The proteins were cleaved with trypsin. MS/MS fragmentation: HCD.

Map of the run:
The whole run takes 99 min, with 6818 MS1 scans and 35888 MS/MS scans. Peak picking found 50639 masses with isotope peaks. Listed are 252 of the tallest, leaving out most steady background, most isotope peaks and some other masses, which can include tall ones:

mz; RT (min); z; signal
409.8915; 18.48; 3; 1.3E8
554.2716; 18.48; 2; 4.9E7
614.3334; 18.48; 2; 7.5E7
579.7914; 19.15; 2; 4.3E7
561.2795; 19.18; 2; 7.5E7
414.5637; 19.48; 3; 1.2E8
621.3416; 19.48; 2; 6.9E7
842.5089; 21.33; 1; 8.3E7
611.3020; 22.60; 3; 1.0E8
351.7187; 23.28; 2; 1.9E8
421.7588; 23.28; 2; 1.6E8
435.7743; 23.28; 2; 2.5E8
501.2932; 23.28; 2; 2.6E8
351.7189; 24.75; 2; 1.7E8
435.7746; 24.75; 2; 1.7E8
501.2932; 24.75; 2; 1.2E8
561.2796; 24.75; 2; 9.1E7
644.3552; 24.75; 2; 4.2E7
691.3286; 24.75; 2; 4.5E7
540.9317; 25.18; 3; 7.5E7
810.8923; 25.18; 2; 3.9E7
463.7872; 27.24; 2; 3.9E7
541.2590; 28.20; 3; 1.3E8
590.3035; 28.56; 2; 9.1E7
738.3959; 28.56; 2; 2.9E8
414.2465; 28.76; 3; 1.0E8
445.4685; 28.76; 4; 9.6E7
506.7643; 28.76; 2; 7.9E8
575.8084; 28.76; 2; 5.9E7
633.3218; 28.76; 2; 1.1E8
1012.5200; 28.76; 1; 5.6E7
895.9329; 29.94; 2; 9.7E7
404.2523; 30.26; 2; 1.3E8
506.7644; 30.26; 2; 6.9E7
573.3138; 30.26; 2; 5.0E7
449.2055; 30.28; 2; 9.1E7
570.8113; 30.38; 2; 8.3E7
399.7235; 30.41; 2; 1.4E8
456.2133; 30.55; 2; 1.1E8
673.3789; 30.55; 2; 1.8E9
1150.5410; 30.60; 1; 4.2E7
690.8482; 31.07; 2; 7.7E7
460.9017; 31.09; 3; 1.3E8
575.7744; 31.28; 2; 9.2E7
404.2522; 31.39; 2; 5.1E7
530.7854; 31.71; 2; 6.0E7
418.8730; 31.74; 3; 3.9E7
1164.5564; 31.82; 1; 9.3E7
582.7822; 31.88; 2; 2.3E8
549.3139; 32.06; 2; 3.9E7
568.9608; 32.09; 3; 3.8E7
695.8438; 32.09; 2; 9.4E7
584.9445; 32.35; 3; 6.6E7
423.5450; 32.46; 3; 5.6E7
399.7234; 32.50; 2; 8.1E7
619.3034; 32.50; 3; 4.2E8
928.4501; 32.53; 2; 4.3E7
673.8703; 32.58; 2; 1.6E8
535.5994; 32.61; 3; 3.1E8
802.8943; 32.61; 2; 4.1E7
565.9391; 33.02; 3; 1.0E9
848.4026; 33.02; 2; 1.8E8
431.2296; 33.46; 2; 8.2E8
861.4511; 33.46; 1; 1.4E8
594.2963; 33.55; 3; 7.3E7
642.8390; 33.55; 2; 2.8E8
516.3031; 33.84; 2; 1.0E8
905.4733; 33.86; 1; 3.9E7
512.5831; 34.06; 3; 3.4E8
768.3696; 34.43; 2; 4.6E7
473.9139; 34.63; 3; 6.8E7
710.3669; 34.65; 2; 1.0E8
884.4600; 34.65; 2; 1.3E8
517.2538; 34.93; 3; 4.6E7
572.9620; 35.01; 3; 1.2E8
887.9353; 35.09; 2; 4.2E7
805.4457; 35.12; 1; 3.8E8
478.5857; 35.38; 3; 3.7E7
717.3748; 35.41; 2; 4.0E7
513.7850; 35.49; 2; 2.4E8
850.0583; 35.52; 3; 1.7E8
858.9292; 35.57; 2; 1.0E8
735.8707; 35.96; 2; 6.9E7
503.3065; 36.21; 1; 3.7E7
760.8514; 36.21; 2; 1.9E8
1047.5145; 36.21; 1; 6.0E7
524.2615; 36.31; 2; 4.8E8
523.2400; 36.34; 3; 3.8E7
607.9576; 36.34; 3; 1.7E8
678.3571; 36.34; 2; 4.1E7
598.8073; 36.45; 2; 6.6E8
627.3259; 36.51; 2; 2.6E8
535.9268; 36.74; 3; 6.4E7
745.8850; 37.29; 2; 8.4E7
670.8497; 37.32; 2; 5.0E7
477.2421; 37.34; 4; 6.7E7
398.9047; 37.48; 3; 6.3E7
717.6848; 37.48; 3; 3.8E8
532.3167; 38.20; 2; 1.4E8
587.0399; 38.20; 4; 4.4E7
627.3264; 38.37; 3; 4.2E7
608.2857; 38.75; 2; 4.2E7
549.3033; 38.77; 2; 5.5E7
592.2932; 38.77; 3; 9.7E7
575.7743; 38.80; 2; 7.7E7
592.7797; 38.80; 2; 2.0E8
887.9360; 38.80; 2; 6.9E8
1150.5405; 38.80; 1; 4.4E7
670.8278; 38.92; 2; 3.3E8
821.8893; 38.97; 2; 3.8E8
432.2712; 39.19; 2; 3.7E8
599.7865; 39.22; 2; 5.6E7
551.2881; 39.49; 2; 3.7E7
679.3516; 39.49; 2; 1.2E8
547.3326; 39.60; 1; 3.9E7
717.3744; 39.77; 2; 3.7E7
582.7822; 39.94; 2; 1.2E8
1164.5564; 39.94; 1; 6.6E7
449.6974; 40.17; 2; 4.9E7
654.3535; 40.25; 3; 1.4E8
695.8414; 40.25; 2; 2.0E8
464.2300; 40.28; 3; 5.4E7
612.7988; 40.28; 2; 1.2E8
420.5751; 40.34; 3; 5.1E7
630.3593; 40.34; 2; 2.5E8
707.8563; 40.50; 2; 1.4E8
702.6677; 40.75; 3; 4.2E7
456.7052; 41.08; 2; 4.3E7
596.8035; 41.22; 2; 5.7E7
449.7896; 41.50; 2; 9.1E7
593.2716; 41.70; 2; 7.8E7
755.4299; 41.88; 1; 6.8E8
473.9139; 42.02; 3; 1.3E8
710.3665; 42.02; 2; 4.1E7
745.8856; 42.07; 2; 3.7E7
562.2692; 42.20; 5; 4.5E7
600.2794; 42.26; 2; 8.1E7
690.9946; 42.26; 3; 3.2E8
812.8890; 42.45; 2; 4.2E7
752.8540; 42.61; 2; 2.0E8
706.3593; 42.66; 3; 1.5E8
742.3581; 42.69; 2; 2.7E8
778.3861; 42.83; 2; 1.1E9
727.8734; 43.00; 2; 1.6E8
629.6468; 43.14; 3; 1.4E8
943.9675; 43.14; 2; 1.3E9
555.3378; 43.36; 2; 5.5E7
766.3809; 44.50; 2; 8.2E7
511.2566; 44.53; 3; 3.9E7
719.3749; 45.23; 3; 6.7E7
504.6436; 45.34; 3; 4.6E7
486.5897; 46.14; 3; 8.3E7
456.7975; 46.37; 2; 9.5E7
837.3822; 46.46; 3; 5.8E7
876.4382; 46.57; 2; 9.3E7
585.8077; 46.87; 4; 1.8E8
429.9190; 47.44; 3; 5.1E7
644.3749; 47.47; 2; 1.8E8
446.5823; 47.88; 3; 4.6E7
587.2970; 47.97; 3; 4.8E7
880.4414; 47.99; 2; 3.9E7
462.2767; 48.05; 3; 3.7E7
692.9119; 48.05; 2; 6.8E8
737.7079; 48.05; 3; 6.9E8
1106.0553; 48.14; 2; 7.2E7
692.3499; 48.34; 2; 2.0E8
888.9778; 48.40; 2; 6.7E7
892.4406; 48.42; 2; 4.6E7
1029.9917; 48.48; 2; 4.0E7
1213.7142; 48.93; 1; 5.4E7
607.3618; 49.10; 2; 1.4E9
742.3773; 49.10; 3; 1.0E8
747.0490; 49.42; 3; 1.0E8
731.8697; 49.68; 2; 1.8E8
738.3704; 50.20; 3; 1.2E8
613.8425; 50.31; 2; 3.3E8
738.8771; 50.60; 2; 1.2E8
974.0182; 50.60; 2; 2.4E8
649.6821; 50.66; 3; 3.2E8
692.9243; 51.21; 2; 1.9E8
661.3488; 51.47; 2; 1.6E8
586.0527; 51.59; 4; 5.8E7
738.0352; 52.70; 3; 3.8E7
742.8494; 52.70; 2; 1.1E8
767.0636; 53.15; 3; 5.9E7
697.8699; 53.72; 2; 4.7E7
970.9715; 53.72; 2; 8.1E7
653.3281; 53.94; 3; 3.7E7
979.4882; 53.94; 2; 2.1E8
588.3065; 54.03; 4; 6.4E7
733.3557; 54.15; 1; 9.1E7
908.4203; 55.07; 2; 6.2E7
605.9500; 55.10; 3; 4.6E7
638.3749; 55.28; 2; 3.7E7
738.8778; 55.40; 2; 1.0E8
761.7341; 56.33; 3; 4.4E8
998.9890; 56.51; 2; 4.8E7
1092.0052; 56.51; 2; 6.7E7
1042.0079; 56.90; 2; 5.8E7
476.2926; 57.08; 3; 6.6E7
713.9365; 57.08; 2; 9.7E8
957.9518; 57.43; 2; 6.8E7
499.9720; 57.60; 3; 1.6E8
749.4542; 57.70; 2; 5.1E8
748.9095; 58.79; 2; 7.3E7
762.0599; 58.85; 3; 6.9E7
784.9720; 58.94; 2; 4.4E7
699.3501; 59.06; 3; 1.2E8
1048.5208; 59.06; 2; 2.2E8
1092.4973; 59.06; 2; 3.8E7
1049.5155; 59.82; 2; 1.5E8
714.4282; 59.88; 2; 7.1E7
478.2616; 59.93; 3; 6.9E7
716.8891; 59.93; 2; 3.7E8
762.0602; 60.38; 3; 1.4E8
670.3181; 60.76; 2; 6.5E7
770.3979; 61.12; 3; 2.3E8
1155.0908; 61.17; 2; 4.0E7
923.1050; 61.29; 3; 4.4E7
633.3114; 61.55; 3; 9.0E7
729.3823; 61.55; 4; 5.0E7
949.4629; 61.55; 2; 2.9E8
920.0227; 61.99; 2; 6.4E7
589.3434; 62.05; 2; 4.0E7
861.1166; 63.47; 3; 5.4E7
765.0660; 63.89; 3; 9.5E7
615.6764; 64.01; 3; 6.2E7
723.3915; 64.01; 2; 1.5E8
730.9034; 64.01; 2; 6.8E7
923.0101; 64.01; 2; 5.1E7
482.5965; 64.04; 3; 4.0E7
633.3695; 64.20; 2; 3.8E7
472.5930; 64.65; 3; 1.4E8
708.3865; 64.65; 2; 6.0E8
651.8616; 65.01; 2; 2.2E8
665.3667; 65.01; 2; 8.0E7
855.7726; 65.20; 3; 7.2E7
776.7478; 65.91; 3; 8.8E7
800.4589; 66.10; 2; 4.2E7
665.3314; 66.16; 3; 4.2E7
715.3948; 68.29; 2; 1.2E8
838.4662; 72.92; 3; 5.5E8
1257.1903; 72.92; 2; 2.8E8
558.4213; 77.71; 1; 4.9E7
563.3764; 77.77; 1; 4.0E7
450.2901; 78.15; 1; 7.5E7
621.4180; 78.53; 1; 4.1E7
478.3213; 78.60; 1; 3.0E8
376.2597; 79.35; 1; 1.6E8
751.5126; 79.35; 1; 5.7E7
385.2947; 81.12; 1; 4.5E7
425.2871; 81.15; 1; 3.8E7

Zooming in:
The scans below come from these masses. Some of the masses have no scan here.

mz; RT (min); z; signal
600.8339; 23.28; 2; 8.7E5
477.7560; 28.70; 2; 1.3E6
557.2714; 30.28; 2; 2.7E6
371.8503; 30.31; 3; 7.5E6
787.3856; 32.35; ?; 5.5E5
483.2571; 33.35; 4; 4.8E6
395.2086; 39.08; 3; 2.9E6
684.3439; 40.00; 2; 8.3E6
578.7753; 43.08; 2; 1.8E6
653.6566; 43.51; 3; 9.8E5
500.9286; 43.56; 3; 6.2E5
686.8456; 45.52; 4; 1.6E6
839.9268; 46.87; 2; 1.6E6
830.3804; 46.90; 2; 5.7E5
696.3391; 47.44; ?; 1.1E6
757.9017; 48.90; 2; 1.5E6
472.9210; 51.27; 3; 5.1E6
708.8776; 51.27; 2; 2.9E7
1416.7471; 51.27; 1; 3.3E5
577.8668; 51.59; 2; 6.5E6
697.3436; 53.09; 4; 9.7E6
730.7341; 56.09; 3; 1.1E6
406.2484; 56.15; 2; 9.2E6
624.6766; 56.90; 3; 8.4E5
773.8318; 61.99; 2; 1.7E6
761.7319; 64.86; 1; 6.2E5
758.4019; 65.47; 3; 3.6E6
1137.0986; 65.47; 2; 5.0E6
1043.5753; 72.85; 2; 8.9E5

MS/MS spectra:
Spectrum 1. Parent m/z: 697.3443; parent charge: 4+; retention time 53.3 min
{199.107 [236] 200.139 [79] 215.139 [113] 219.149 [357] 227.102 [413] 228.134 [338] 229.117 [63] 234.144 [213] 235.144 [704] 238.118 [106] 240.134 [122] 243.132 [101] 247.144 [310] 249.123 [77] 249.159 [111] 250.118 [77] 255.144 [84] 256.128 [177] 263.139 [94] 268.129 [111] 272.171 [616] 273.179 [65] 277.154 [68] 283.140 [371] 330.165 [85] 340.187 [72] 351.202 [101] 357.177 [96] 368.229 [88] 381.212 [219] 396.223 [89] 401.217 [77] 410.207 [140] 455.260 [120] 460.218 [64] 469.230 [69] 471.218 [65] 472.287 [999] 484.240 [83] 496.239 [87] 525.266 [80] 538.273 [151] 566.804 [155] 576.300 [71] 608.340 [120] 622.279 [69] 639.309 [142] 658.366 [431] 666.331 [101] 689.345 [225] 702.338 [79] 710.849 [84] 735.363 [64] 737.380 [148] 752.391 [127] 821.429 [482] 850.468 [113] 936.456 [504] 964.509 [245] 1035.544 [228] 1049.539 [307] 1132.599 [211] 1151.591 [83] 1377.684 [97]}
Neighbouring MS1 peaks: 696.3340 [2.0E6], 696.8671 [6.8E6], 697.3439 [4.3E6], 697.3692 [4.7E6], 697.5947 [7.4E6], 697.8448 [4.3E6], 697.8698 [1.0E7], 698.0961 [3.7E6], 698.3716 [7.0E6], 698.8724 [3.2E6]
Fragment assignments: -
Possible sequences: none found

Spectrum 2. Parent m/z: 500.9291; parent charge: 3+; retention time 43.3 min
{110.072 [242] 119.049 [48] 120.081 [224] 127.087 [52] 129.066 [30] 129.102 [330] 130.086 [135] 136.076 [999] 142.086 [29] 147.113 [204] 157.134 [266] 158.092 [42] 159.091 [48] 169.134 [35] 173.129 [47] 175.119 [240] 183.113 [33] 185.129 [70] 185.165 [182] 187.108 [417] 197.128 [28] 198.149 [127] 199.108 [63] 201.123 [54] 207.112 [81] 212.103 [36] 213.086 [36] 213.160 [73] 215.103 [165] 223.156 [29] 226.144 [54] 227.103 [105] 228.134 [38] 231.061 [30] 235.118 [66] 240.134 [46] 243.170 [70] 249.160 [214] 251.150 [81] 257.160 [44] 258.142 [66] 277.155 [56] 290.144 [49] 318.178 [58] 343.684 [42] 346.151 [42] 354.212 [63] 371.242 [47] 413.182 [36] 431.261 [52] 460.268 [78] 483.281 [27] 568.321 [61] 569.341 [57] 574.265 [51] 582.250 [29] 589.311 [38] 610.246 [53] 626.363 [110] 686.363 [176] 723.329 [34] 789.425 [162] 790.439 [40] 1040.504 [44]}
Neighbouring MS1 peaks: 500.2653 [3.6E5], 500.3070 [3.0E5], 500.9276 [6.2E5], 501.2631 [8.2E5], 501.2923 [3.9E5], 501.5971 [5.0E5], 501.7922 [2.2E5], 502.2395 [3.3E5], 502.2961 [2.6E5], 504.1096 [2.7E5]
Fragment assignments: y1 +K 147.113, y3 +GN 318.178, y4 +L 431.261, y5 +H 568.321, y9 1040.504, b2 +LY 277.155, y1-H2O 129.102, y1-NH3 130.086, a2 249.160, immonium H 110.072, immonium Y 136.076
Possible sequences:
* LYALDDELHLGNK - 0.99

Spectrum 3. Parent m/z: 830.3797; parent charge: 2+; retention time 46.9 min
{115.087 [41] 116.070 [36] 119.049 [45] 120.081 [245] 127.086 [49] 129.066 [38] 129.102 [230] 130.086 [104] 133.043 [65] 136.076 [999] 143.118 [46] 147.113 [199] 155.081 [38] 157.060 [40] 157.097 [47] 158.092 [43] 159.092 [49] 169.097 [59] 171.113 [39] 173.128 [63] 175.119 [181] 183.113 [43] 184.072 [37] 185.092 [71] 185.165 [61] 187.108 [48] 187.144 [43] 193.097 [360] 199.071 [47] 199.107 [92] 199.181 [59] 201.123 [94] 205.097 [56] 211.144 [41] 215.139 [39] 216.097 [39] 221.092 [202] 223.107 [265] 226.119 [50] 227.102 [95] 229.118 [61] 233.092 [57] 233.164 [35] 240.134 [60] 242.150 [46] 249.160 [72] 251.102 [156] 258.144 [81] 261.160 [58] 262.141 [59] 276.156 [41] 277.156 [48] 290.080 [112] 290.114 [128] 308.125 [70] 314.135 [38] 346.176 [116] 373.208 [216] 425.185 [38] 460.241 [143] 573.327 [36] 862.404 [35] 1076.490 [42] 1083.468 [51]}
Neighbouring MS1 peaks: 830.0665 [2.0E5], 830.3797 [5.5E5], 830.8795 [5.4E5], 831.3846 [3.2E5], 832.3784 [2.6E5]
Fragment assignments: y1 +K 147.113, y2 +E 276.156, y3 +P 373.208, y4 +S 460.241, y5 +I 573.327, y7 +C[Carbamidomethyl]E 862.404, y9 +DV 1076.490, b2 +GY 221.092, b3 +S 308.125, y1-H2O 129.102, y1-NH3 130.086, y2-H2O 258.144, b3-H2O 290.114, a2 193.097, int SP-CO 157.097, int IS-CO 173.128, int IS-H2O 183.113, int SP 185.092, int PE-CO 199.107, int IS 201.123, int YS-CO 223.107, int PE 227.102, int LD 229.118, int YS-H2O 233.092, int YL-CO 249.160, int YS 251.102, int YL 277.156, int C[Carbamidomethyl]E 290.080, int SPE 314.135, immonium C(cam) 133.043, immonium Y 136.076
Possible sequences:
* GYSYLDVC[Carbamidomethyl]EISPEK - 0.99

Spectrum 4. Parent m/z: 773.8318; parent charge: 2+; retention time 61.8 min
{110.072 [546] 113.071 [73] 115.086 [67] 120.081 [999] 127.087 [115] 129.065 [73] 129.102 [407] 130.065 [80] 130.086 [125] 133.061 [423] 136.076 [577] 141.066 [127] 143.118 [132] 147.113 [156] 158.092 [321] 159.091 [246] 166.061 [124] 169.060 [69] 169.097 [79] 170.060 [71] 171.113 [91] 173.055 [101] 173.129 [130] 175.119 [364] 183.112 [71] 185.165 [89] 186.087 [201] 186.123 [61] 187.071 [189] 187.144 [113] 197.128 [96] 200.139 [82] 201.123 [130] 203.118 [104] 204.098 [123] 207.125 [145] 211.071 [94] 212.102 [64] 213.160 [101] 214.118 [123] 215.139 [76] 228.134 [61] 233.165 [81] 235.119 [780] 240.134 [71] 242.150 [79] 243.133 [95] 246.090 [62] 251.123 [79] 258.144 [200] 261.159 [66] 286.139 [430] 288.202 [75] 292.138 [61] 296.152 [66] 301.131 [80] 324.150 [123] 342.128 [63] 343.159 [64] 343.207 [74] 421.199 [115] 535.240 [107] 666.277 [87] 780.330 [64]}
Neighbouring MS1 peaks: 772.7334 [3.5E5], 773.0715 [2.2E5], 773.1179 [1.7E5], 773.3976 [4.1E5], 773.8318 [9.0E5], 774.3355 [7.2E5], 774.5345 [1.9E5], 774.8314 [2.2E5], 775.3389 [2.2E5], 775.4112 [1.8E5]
Fragment assignments: -
Possible sequences: unknown

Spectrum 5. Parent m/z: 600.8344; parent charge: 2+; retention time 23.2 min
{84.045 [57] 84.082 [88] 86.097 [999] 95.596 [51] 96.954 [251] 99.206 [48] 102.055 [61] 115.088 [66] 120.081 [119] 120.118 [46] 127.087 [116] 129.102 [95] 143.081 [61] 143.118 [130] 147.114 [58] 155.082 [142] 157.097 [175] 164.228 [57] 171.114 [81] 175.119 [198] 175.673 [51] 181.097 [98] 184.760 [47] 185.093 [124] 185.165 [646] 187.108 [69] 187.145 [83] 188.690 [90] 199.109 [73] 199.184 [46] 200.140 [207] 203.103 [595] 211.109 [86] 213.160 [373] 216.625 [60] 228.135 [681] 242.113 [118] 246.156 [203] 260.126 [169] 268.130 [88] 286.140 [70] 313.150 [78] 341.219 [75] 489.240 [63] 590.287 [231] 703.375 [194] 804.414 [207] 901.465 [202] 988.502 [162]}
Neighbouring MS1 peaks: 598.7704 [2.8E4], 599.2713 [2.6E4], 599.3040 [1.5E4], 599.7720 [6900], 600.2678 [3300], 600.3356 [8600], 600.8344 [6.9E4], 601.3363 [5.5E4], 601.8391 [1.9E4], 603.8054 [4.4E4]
Fragment assignments: y1 +R 175.119, y2 +A 246.156, y4 +NE 489.240, y5 +T 590.287, y6 +I 703.375, y7 +T 804.414, y8 +P 901.465, y9 +S 988.502, b2 +LV 213.160, a2 185.165, int SP-CO 157.097, int PT-CO 171.114, int PT-H2O 181.097, int SP 185.093, int VS 187.108, int PT 199.109, int SPT-H2O 268.130, int SPT 286.140, immonium E-H2O 84.045, immonium L/I 86.097, immonium E 102.055
Possible sequences:
* LVSPTITNEAR - 0.99

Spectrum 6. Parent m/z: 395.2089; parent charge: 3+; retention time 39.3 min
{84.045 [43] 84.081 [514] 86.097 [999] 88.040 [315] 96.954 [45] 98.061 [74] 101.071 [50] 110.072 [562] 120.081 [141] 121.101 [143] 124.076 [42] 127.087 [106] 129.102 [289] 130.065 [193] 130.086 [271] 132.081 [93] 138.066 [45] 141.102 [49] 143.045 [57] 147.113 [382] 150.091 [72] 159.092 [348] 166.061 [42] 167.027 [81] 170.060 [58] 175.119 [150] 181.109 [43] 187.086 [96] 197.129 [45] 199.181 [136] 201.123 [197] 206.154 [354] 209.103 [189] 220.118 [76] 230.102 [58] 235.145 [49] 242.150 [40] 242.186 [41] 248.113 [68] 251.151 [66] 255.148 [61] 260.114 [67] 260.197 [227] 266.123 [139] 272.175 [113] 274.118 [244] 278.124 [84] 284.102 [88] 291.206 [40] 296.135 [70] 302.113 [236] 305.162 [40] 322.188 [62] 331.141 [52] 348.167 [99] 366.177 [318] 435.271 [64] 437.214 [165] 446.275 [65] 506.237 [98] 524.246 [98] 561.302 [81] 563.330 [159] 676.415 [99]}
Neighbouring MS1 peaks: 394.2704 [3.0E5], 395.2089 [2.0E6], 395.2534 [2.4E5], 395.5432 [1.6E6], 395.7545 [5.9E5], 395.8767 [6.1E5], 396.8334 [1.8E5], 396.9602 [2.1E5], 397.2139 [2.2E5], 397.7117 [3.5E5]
Fragment assignments: y1 +K 147.113, y2 +L 260.197, y3 +W 446.275, y4 +D 561.302, b3 +DIH 366.177, b4 +A 437.214, b5 +S 524.246, y1-H2O 129.102, y1-NH3 130.086, y2-H2O 242.186, b3-H2O 348.167, b5-H2O 506.237, a1 88.040, a2 201.123, int HA-CO 181.109, int HA 209.103, int IH 251.151, int DW-CO 274.118, int HAS-H2O 278.124, int HAS 296.135, int DW 302.113, int IHA 322.188, immonium K-NH3 84.081, immonium L/I 86.097, immonium H 110.072, immonium W 159.092
Possible sequences:
* DIHASVDWLK - 0.99

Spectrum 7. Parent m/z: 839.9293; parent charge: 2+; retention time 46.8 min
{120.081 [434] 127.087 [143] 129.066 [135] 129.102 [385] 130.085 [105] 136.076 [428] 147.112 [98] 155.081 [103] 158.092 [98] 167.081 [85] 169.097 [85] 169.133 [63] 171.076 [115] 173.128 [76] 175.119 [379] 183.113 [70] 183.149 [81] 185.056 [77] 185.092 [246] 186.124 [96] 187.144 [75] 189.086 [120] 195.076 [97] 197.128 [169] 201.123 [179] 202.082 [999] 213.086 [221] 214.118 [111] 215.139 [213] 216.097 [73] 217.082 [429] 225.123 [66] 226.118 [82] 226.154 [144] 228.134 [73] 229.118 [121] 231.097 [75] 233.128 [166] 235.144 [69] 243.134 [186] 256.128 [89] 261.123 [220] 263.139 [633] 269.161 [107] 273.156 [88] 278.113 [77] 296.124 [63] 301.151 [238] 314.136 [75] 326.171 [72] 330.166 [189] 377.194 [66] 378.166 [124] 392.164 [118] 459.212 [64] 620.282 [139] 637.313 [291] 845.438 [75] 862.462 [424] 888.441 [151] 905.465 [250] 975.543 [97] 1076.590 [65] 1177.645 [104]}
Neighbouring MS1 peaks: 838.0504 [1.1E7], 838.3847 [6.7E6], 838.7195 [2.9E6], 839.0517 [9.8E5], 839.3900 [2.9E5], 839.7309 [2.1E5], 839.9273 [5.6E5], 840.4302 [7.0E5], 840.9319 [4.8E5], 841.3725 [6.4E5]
Fragment assignments: -
Possible sequences: not identified

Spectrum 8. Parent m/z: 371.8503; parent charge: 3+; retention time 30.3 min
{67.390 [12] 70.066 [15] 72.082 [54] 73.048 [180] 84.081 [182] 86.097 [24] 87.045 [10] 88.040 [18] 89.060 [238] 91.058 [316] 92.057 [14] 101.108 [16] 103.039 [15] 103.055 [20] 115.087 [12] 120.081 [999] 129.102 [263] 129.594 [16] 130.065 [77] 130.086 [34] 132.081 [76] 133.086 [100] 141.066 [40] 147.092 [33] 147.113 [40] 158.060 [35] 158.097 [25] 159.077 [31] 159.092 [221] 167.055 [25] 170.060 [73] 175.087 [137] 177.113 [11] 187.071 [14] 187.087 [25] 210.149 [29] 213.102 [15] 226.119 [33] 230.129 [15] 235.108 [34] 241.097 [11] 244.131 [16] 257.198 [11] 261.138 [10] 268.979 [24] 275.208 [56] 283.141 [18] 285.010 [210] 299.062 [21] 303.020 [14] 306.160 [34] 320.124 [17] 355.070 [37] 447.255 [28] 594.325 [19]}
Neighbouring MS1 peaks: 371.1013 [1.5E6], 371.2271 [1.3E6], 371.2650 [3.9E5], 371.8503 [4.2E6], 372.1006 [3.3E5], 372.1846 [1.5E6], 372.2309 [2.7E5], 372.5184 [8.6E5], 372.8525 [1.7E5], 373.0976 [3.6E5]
Fragment assignments: y1 +K 147.113, y2 +K 275.208, y4 +GD 447.255, y5 +F 594.325, y1-H2O 129.102, y1-NH3 130.086, y2-H2O 257.198, y2-NH3++ 129.594, a2 306.160, int DFG 320.124, immonium K-NH3 84.081, immonium D 88.040, immonium K 101.108, immonium F 120.081, immonium W 159.092
Possible sequences:
* FWADFGDKK - 0.98

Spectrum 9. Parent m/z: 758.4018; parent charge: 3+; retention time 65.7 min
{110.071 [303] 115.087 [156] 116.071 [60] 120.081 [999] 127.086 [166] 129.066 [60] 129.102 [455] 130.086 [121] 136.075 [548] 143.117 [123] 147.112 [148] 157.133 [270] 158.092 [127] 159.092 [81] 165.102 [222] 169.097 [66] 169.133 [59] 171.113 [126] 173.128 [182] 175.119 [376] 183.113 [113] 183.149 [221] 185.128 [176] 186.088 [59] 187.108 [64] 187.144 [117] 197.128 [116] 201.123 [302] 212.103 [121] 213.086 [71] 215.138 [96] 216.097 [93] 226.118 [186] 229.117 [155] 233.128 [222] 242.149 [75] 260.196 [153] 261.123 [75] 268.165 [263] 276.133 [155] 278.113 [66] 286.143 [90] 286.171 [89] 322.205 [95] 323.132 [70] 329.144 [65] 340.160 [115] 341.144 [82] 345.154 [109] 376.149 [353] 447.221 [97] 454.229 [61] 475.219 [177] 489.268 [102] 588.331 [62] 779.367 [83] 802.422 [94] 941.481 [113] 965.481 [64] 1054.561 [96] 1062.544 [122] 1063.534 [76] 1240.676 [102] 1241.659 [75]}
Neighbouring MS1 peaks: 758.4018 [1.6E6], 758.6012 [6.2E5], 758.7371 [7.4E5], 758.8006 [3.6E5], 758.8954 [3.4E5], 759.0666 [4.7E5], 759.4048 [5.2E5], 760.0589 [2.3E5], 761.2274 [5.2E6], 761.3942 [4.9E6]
Fragment assignments: y1 +K 147.112, y2 +L 260.196, y4 +ND 489.268, y5 +V 588.331, y7 +DV 802.422, y8 +Y 965.481, y9 +P 1062.544, b2 +VE 229.117, b3 +G 286.143, y1-H2O 129.102, y1-NH3 130.086, a2 201.123, immonium Y 136.075
Possible sequences:
* VEGATLETVTPIPYDVVNDLK - 0.90

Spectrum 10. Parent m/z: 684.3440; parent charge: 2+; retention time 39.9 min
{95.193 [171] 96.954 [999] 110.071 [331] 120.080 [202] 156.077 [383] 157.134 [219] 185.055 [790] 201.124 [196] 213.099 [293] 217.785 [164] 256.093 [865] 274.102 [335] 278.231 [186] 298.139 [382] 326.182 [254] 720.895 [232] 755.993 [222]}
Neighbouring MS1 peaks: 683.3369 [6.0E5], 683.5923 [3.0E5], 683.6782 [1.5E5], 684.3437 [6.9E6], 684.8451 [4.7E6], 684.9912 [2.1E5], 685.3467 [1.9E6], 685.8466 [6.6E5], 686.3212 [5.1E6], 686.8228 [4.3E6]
Fragment assignments: y1 +H 156.077, y2 +G 213.099, y3 +L 326.182, b3 +DSA 274.102, b2-H2O 185.055, b3-H2O 256.093, int IS 201.124, int PAE 298.139, immonium H 110.071
Possible sequences:
* DSAISATPAEVLGH - 0.80
* none of these - 0.20

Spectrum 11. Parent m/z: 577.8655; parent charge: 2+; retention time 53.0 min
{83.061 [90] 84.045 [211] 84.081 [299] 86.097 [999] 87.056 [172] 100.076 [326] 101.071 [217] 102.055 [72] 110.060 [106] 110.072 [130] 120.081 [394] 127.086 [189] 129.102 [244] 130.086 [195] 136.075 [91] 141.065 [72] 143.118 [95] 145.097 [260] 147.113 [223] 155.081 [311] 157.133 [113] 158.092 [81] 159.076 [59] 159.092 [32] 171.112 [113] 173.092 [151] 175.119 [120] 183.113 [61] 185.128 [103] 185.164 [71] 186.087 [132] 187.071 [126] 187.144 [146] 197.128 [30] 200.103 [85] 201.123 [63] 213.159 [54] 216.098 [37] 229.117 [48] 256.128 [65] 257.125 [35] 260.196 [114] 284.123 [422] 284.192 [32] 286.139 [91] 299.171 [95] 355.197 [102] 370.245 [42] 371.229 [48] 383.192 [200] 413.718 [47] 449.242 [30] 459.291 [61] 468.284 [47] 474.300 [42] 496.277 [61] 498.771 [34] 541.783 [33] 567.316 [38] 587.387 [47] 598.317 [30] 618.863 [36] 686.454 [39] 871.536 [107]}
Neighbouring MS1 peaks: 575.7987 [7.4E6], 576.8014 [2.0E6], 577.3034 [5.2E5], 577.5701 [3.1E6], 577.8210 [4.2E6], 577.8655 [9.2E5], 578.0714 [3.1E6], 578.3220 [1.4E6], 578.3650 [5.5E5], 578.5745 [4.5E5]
Fragment assignments: y1 +R 175.119, y4 +LSV 474.300, y5 +L 587.387, y6 +V 686.454, y8 +GQ 871.536, b2 +VA 171.112, b3 +I 284.192, y1-NH3 158.092, a2 143.118, int IGQ 299.171, immonium Q-NH3 84.045, immonium L/I 86.097, immonium Q 101.071
Possible sequences:
* VAIGQVLLSVR - 0.99

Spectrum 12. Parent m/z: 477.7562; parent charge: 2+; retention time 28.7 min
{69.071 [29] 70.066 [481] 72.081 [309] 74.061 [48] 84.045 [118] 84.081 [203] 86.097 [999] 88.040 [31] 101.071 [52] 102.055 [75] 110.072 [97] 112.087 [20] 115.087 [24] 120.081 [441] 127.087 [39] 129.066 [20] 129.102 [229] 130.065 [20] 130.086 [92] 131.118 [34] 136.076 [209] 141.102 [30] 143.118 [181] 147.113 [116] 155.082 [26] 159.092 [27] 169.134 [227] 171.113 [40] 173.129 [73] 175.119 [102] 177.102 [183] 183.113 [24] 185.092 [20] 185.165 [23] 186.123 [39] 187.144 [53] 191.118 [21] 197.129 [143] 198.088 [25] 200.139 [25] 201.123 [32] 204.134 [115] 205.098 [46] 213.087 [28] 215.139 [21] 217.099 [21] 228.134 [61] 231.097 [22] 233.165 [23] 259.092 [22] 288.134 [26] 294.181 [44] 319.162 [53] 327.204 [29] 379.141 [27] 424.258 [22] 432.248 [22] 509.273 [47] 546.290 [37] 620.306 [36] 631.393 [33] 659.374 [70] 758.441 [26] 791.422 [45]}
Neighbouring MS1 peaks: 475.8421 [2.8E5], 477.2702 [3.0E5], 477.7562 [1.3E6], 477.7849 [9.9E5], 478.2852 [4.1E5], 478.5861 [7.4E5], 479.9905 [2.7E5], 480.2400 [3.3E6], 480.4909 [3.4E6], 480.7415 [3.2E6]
Fragment assignments: y1 +K 147.113, y2 +F 294.181, y5 +GSA 509.273, b2 +GF 205.098, y1-H2O 129.102, y1-NH3 130.086, y6-NH3 620.306, a2 177.102, immonium Q-NH3 84.045, immonium K-NH3 84.081, immonium L/I 86.097, immonium Q 101.071, immonium F 120.081
Possible sequences:
* GFIQGSAFK - 0.98
Likely co-fragmented peptide: VPVINIDGK, 2+, precursor 477.79. Ions: b2 197.129, y2 204.134, y3 319.162, y4 432.248, y5 546.290, y6 659.374, y7 758.441

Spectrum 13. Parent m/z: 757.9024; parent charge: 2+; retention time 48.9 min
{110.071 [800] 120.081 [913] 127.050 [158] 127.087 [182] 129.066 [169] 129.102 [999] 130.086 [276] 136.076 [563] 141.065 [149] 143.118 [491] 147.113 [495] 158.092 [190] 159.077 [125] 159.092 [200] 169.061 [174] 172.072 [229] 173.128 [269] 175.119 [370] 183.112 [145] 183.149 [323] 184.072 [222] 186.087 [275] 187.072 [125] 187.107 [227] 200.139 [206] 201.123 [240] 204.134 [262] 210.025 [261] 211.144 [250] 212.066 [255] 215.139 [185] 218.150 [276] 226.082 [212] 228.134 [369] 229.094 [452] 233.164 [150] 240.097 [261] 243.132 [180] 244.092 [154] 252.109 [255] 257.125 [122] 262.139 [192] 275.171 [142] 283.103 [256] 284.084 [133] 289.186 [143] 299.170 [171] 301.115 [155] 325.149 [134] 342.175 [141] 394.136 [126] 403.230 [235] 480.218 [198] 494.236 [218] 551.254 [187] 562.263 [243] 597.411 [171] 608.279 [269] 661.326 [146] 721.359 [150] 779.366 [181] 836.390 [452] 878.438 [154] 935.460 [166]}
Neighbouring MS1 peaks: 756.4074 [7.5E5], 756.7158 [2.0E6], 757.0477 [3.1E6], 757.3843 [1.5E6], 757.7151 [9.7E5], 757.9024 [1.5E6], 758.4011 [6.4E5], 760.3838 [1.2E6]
Fragment assignments: y1 +K 147.113, y2 +D 262.139, y5 +GGW 562.263, y6 +V 661.326, b2 +NN 229.094, b3 +L 342.175, y1-H2O 129.102, y1-NH3 130.086, b2-NH3 212.066, b3-NH3 325.149, immonium W 159.092
Possible sequences:
* NNLQTGLIVGGWDK - 0.90

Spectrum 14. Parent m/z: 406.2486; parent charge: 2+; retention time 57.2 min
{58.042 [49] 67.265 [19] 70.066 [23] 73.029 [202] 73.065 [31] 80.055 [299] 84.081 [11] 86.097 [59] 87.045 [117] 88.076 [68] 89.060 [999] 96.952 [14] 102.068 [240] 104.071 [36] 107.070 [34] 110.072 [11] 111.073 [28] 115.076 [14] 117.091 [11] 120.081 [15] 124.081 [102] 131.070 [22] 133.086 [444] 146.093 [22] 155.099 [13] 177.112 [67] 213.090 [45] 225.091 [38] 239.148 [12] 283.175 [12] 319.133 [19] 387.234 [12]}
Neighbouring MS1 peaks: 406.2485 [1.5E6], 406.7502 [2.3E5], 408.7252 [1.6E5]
Fragment assignments: -
Possible sequences: no peptide assigned

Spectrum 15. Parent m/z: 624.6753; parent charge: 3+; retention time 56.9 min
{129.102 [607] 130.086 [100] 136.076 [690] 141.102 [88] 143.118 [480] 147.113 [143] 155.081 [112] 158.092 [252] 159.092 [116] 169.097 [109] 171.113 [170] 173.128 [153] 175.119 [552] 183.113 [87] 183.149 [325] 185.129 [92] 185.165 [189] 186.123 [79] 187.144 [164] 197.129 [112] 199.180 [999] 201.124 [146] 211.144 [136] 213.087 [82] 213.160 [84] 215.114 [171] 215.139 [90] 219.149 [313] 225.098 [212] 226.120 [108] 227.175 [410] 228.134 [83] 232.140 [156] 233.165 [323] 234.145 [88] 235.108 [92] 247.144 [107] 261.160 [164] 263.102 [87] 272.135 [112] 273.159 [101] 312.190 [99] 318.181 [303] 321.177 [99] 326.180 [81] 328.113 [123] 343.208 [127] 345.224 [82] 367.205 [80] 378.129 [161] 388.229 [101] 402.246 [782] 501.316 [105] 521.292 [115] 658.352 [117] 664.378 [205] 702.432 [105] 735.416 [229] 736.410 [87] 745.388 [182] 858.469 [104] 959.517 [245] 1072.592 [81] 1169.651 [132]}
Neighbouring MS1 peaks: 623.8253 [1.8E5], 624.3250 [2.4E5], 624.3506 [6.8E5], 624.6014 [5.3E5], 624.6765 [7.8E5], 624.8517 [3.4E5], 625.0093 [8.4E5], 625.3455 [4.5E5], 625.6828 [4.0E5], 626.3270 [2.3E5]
Fragment assignments: y1 +K 147.113, y2 +S 234.145, y3 +S 321.177, y5 +SL 521.292, y6 +H 658.352, y7 +S 745.388, y8 +L 858.469, y9 +T 959.517, y10 +I 1072.592, y11 +P 1169.651, b2 +II 227.175, y1-H2O 129.102, y1-NH3 130.086, a2 199.180, int PIT 312.190, int DDP 328.113, int FDD 378.129
Possible sequences:
* IIVFDDPITLSHSLSSK - 0.99

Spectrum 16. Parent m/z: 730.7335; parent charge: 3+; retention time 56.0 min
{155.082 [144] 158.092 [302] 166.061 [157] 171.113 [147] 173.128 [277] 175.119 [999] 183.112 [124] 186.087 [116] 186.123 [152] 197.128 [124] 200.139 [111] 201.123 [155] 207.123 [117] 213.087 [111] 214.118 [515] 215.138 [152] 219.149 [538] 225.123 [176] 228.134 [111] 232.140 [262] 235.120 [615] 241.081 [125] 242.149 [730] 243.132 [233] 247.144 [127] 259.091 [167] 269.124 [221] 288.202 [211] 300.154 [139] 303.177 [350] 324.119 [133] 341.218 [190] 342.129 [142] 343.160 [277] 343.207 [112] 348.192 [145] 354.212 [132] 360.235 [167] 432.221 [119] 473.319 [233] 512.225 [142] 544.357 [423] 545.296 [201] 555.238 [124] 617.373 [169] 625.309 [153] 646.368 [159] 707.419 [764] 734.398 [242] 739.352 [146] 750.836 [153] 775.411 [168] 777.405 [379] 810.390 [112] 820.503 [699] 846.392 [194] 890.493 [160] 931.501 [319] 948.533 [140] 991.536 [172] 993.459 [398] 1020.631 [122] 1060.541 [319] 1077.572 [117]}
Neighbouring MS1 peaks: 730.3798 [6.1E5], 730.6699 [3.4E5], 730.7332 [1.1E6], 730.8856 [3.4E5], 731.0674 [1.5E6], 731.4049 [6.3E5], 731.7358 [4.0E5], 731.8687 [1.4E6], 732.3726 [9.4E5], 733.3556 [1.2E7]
Fragment assignments: y1 +R 175.119, y2 +G 232.140, y3 +K 360.235, y4 +L 473.319, y5 +A 544.357, y6 +Y 707.419, y6++ 354.212, y7 +I 820.503, b2 +FV 247.144, y1-NH3 158.092, y3-NH3 343.207, a2 219.149, int IYA 348.192, int PHYN 512.225, int PHYNL 625.309, int PHYNLN 739.352
Possible sequences:
* FVPHYNLNANSIIYALKGR - 0.50
* FVPHYNLNANSILYALKGR - 0.50
The sequence fits with Ile and with Leu.

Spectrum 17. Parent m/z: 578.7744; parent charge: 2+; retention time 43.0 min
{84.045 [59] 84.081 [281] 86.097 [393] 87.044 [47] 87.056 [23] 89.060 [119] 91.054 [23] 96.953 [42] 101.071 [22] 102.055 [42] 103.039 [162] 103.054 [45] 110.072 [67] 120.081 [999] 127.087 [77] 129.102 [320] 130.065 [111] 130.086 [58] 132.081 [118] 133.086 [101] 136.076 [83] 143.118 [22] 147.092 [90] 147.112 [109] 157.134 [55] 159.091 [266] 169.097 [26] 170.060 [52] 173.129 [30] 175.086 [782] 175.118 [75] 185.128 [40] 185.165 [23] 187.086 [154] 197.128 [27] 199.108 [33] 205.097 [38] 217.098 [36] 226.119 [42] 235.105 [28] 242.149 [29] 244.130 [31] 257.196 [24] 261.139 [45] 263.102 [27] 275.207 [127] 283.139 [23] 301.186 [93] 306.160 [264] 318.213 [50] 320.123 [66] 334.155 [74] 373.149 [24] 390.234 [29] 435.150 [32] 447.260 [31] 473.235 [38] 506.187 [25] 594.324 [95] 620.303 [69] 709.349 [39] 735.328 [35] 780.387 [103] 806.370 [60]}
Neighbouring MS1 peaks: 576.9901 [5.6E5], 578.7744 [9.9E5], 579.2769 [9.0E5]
Fragment assignments: -
Possible sequences: not identified

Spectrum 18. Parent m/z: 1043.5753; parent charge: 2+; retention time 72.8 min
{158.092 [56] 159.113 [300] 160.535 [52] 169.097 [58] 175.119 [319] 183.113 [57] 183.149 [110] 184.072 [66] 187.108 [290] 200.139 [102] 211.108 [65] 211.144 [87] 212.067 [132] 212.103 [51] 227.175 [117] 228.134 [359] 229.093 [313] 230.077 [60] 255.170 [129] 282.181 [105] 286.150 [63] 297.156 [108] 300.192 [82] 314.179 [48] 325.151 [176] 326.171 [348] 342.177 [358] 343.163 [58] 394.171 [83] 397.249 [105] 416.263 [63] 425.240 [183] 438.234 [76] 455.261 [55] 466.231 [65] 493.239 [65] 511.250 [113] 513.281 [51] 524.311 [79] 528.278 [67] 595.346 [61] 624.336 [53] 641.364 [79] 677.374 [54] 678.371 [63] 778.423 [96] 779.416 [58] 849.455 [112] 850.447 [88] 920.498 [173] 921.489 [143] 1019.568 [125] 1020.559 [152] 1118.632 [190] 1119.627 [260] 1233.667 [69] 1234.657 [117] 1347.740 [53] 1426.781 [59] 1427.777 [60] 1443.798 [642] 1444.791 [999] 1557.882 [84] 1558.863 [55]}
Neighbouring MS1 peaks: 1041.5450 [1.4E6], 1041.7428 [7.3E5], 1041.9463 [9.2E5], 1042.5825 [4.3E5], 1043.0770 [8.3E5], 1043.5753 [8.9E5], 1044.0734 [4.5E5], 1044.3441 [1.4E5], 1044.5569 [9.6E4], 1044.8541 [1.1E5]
Fragment assignments: y1 +R 175.119, y5 678.371, y6 +T 779.416, y7 +A 850.447, y8 +A 921.489, y9 +V 1020.559, y10 +V 1119.627, y11 +D 1234.657, y12 +L 1347.740, y13 +P 1444.791, y14 +L 1557.882, b2 +SV 187.108, b3 +I 300.192, y1-NH3 158.092, y2-H2O 286.150, y4-H2O 513.281, y13-H2O 1426.781, y13-NH3 1427.777, b2-H2O 169.097, b3-H2O 282.181, b5-H2O 511.250, b6-H2O 624.336, a2 159.113, int DLP 326.171, int IND 343.163, int PLDVV 524.311, int PLDVVA 595.346
Possible sequences:
* SVINDLPLDVVAATFNLER - 0.90

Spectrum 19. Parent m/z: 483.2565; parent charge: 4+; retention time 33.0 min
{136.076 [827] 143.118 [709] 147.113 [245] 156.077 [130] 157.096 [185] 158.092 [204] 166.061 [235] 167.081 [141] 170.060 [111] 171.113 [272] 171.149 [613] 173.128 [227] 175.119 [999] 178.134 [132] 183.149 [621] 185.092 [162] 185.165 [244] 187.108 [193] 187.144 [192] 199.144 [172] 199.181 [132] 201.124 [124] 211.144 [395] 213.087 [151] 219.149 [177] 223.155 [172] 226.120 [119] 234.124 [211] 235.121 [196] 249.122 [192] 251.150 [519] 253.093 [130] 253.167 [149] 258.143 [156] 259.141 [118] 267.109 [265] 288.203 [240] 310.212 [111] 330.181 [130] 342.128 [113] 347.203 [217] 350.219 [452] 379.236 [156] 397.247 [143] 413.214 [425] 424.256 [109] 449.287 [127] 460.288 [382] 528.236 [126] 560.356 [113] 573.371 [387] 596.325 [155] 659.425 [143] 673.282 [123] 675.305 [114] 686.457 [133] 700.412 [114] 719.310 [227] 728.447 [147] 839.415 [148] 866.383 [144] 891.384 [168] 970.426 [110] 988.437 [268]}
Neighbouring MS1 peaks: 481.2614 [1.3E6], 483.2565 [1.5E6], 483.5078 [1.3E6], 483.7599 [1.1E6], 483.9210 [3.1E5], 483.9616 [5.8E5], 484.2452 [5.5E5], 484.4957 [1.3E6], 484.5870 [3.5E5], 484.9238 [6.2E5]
Fragment assignments: y1 +K 147.113, y3 +HE 413.214, y4 +D 528.236, y5 +F 675.305, y7 +SE 891.384, y8 +P 988.437, b2 +VV 199.144, b4 +LH 449.287, b6 +PI 659.425, y2-H2O 258.143, y8-H2O 970.426, a2 171.149
Possible sequences:
* VVLHPIVSPPSEFDHEK - 0.99

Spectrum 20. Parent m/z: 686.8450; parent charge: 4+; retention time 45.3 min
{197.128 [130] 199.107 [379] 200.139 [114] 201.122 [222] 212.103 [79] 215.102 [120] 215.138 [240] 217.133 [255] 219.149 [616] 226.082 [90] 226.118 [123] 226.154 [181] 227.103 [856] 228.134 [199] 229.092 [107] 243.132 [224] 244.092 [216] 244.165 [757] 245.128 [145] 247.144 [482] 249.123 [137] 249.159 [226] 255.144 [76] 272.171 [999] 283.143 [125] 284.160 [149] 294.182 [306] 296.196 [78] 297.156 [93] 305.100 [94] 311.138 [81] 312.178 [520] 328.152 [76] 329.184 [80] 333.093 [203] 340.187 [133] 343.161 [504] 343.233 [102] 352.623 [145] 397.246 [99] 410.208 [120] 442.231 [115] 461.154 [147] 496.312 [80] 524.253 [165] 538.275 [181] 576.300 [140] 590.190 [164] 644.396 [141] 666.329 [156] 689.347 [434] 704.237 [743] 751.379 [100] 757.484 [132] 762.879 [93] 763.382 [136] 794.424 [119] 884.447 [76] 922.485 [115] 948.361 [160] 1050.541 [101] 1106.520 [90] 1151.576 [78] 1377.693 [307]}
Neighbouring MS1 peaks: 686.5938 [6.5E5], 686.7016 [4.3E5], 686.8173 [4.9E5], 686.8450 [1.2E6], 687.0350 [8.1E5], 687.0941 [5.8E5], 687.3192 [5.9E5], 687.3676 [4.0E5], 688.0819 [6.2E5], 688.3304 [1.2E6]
Fragment assignments: y2 +PR 272.171, y4 +HE 538.275, y5 +Q 666.329, y6 +K 794.424, y7 +Q 922.485, y8 +Q 1050.541, y9 +T 1151.576, y9++ 576.300, y11 +PE 1377.693, y11++ 689.347, y12++ +F 762.879, b2 +VF 247.144, b3 +Y 410.208, b7 751.379, y2-NH3 255.144, a2 219.149, int LGG 228.134, int GGN 229.092, int PET 328.152, int PEI 340.187, y12++ iso1 763.382
Possible sequences:
* VFYLGGNPEIEFPETQQKQHEPR via the M+1 peak - 0.99

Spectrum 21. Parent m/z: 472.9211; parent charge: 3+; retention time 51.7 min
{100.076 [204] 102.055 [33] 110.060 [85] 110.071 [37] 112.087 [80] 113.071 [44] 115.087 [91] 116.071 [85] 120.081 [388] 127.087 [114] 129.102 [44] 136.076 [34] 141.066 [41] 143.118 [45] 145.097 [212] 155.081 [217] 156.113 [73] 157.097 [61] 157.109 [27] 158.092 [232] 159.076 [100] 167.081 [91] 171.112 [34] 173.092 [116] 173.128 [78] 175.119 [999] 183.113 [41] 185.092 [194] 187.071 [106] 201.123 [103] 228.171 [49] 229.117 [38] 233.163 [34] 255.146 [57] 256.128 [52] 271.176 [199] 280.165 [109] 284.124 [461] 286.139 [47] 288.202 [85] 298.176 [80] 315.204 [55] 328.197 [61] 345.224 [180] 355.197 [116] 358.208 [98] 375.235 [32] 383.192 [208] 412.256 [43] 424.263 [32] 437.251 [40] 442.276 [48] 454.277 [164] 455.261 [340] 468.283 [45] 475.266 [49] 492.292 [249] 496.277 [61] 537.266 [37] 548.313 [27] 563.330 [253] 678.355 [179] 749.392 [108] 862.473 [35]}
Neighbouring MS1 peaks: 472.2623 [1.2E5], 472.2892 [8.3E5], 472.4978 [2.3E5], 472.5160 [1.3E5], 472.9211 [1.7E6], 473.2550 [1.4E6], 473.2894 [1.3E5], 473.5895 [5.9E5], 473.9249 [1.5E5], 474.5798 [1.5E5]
Fragment assignments: y1 +R 175.119, y2 +L 288.202, y3 +G 345.224, y4 +F 492.292, y5 +A 563.330, y6 +N[Deamidated] 678.355, y7 +A 749.392, y8 +L 862.473, b2 +AT 173.092, y1-H2O 157.109, y1-NH3 158.092, y2-NH3 271.176, y3-NH3 328.197, y4-NH3 475.266, b2-H2O 155.081, b6-H2O 537.266, a2 145.097, int GL-CO 143.118, int GE-CO 159.076, int GL 171.112, int GE 187.071, int EV-CO 201.123, int EV 229.117, int TPG 256.128, int PGE 284.124, int GEV 286.139, int PGEV 383.192, int PGEVL 496.277, immonium E 102.055, immonium R-NH3 112.087, immonium F 120.081
Possible sequences:
* ATPGEVLAN[Deamidated]AFGLR - 0.99

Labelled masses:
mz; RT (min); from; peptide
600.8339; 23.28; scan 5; LVSPTITNEAR
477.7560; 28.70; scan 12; GFIQGSAFK
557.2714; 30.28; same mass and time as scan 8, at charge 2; FWADFGDKK
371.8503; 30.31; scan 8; FWADFGDKK
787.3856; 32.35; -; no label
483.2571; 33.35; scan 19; VVLHPIVSPPSEFDHEK
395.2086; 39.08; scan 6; DIHASVDWLK
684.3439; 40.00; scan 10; DSAISATPAEVLGH (uncertain)
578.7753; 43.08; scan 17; no label
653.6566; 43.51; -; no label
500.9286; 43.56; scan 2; LYALDDELHLGNK
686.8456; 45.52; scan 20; VFYLGGNPEIEFPETQQKQHEPR via the M+1 peak
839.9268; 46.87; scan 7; no label
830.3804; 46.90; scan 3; GYSYLDVC[Carbamidomethyl]EISPEK
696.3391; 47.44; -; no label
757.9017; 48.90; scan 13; NNLQTGLIVGGWDK
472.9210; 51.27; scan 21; ATPGEVLAN[Deamidated]AFGLR
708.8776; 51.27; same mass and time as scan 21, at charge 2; ATPGEVLAN[Deamidated]AFGLR
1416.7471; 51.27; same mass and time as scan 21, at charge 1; ATPGEVLAN[Deamidated]AFGLR
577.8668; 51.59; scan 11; VAIGQVLLSVR
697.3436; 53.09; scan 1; no label
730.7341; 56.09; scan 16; FVPHYNLNANSIIYALKGR (I or L uncertain)
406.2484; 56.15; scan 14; probably an ethoxylated polymer, in a series with steps of C2H4O
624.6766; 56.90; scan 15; IIVFDDPITLSHSLSSK
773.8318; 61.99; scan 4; no label
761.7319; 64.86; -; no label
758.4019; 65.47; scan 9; VEGATLETVTPIPYDVVNDLK
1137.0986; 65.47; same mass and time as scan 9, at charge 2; VEGATLETVTPIPYDVVNDLK
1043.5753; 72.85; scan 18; SVINDLPLDVVAATFNLER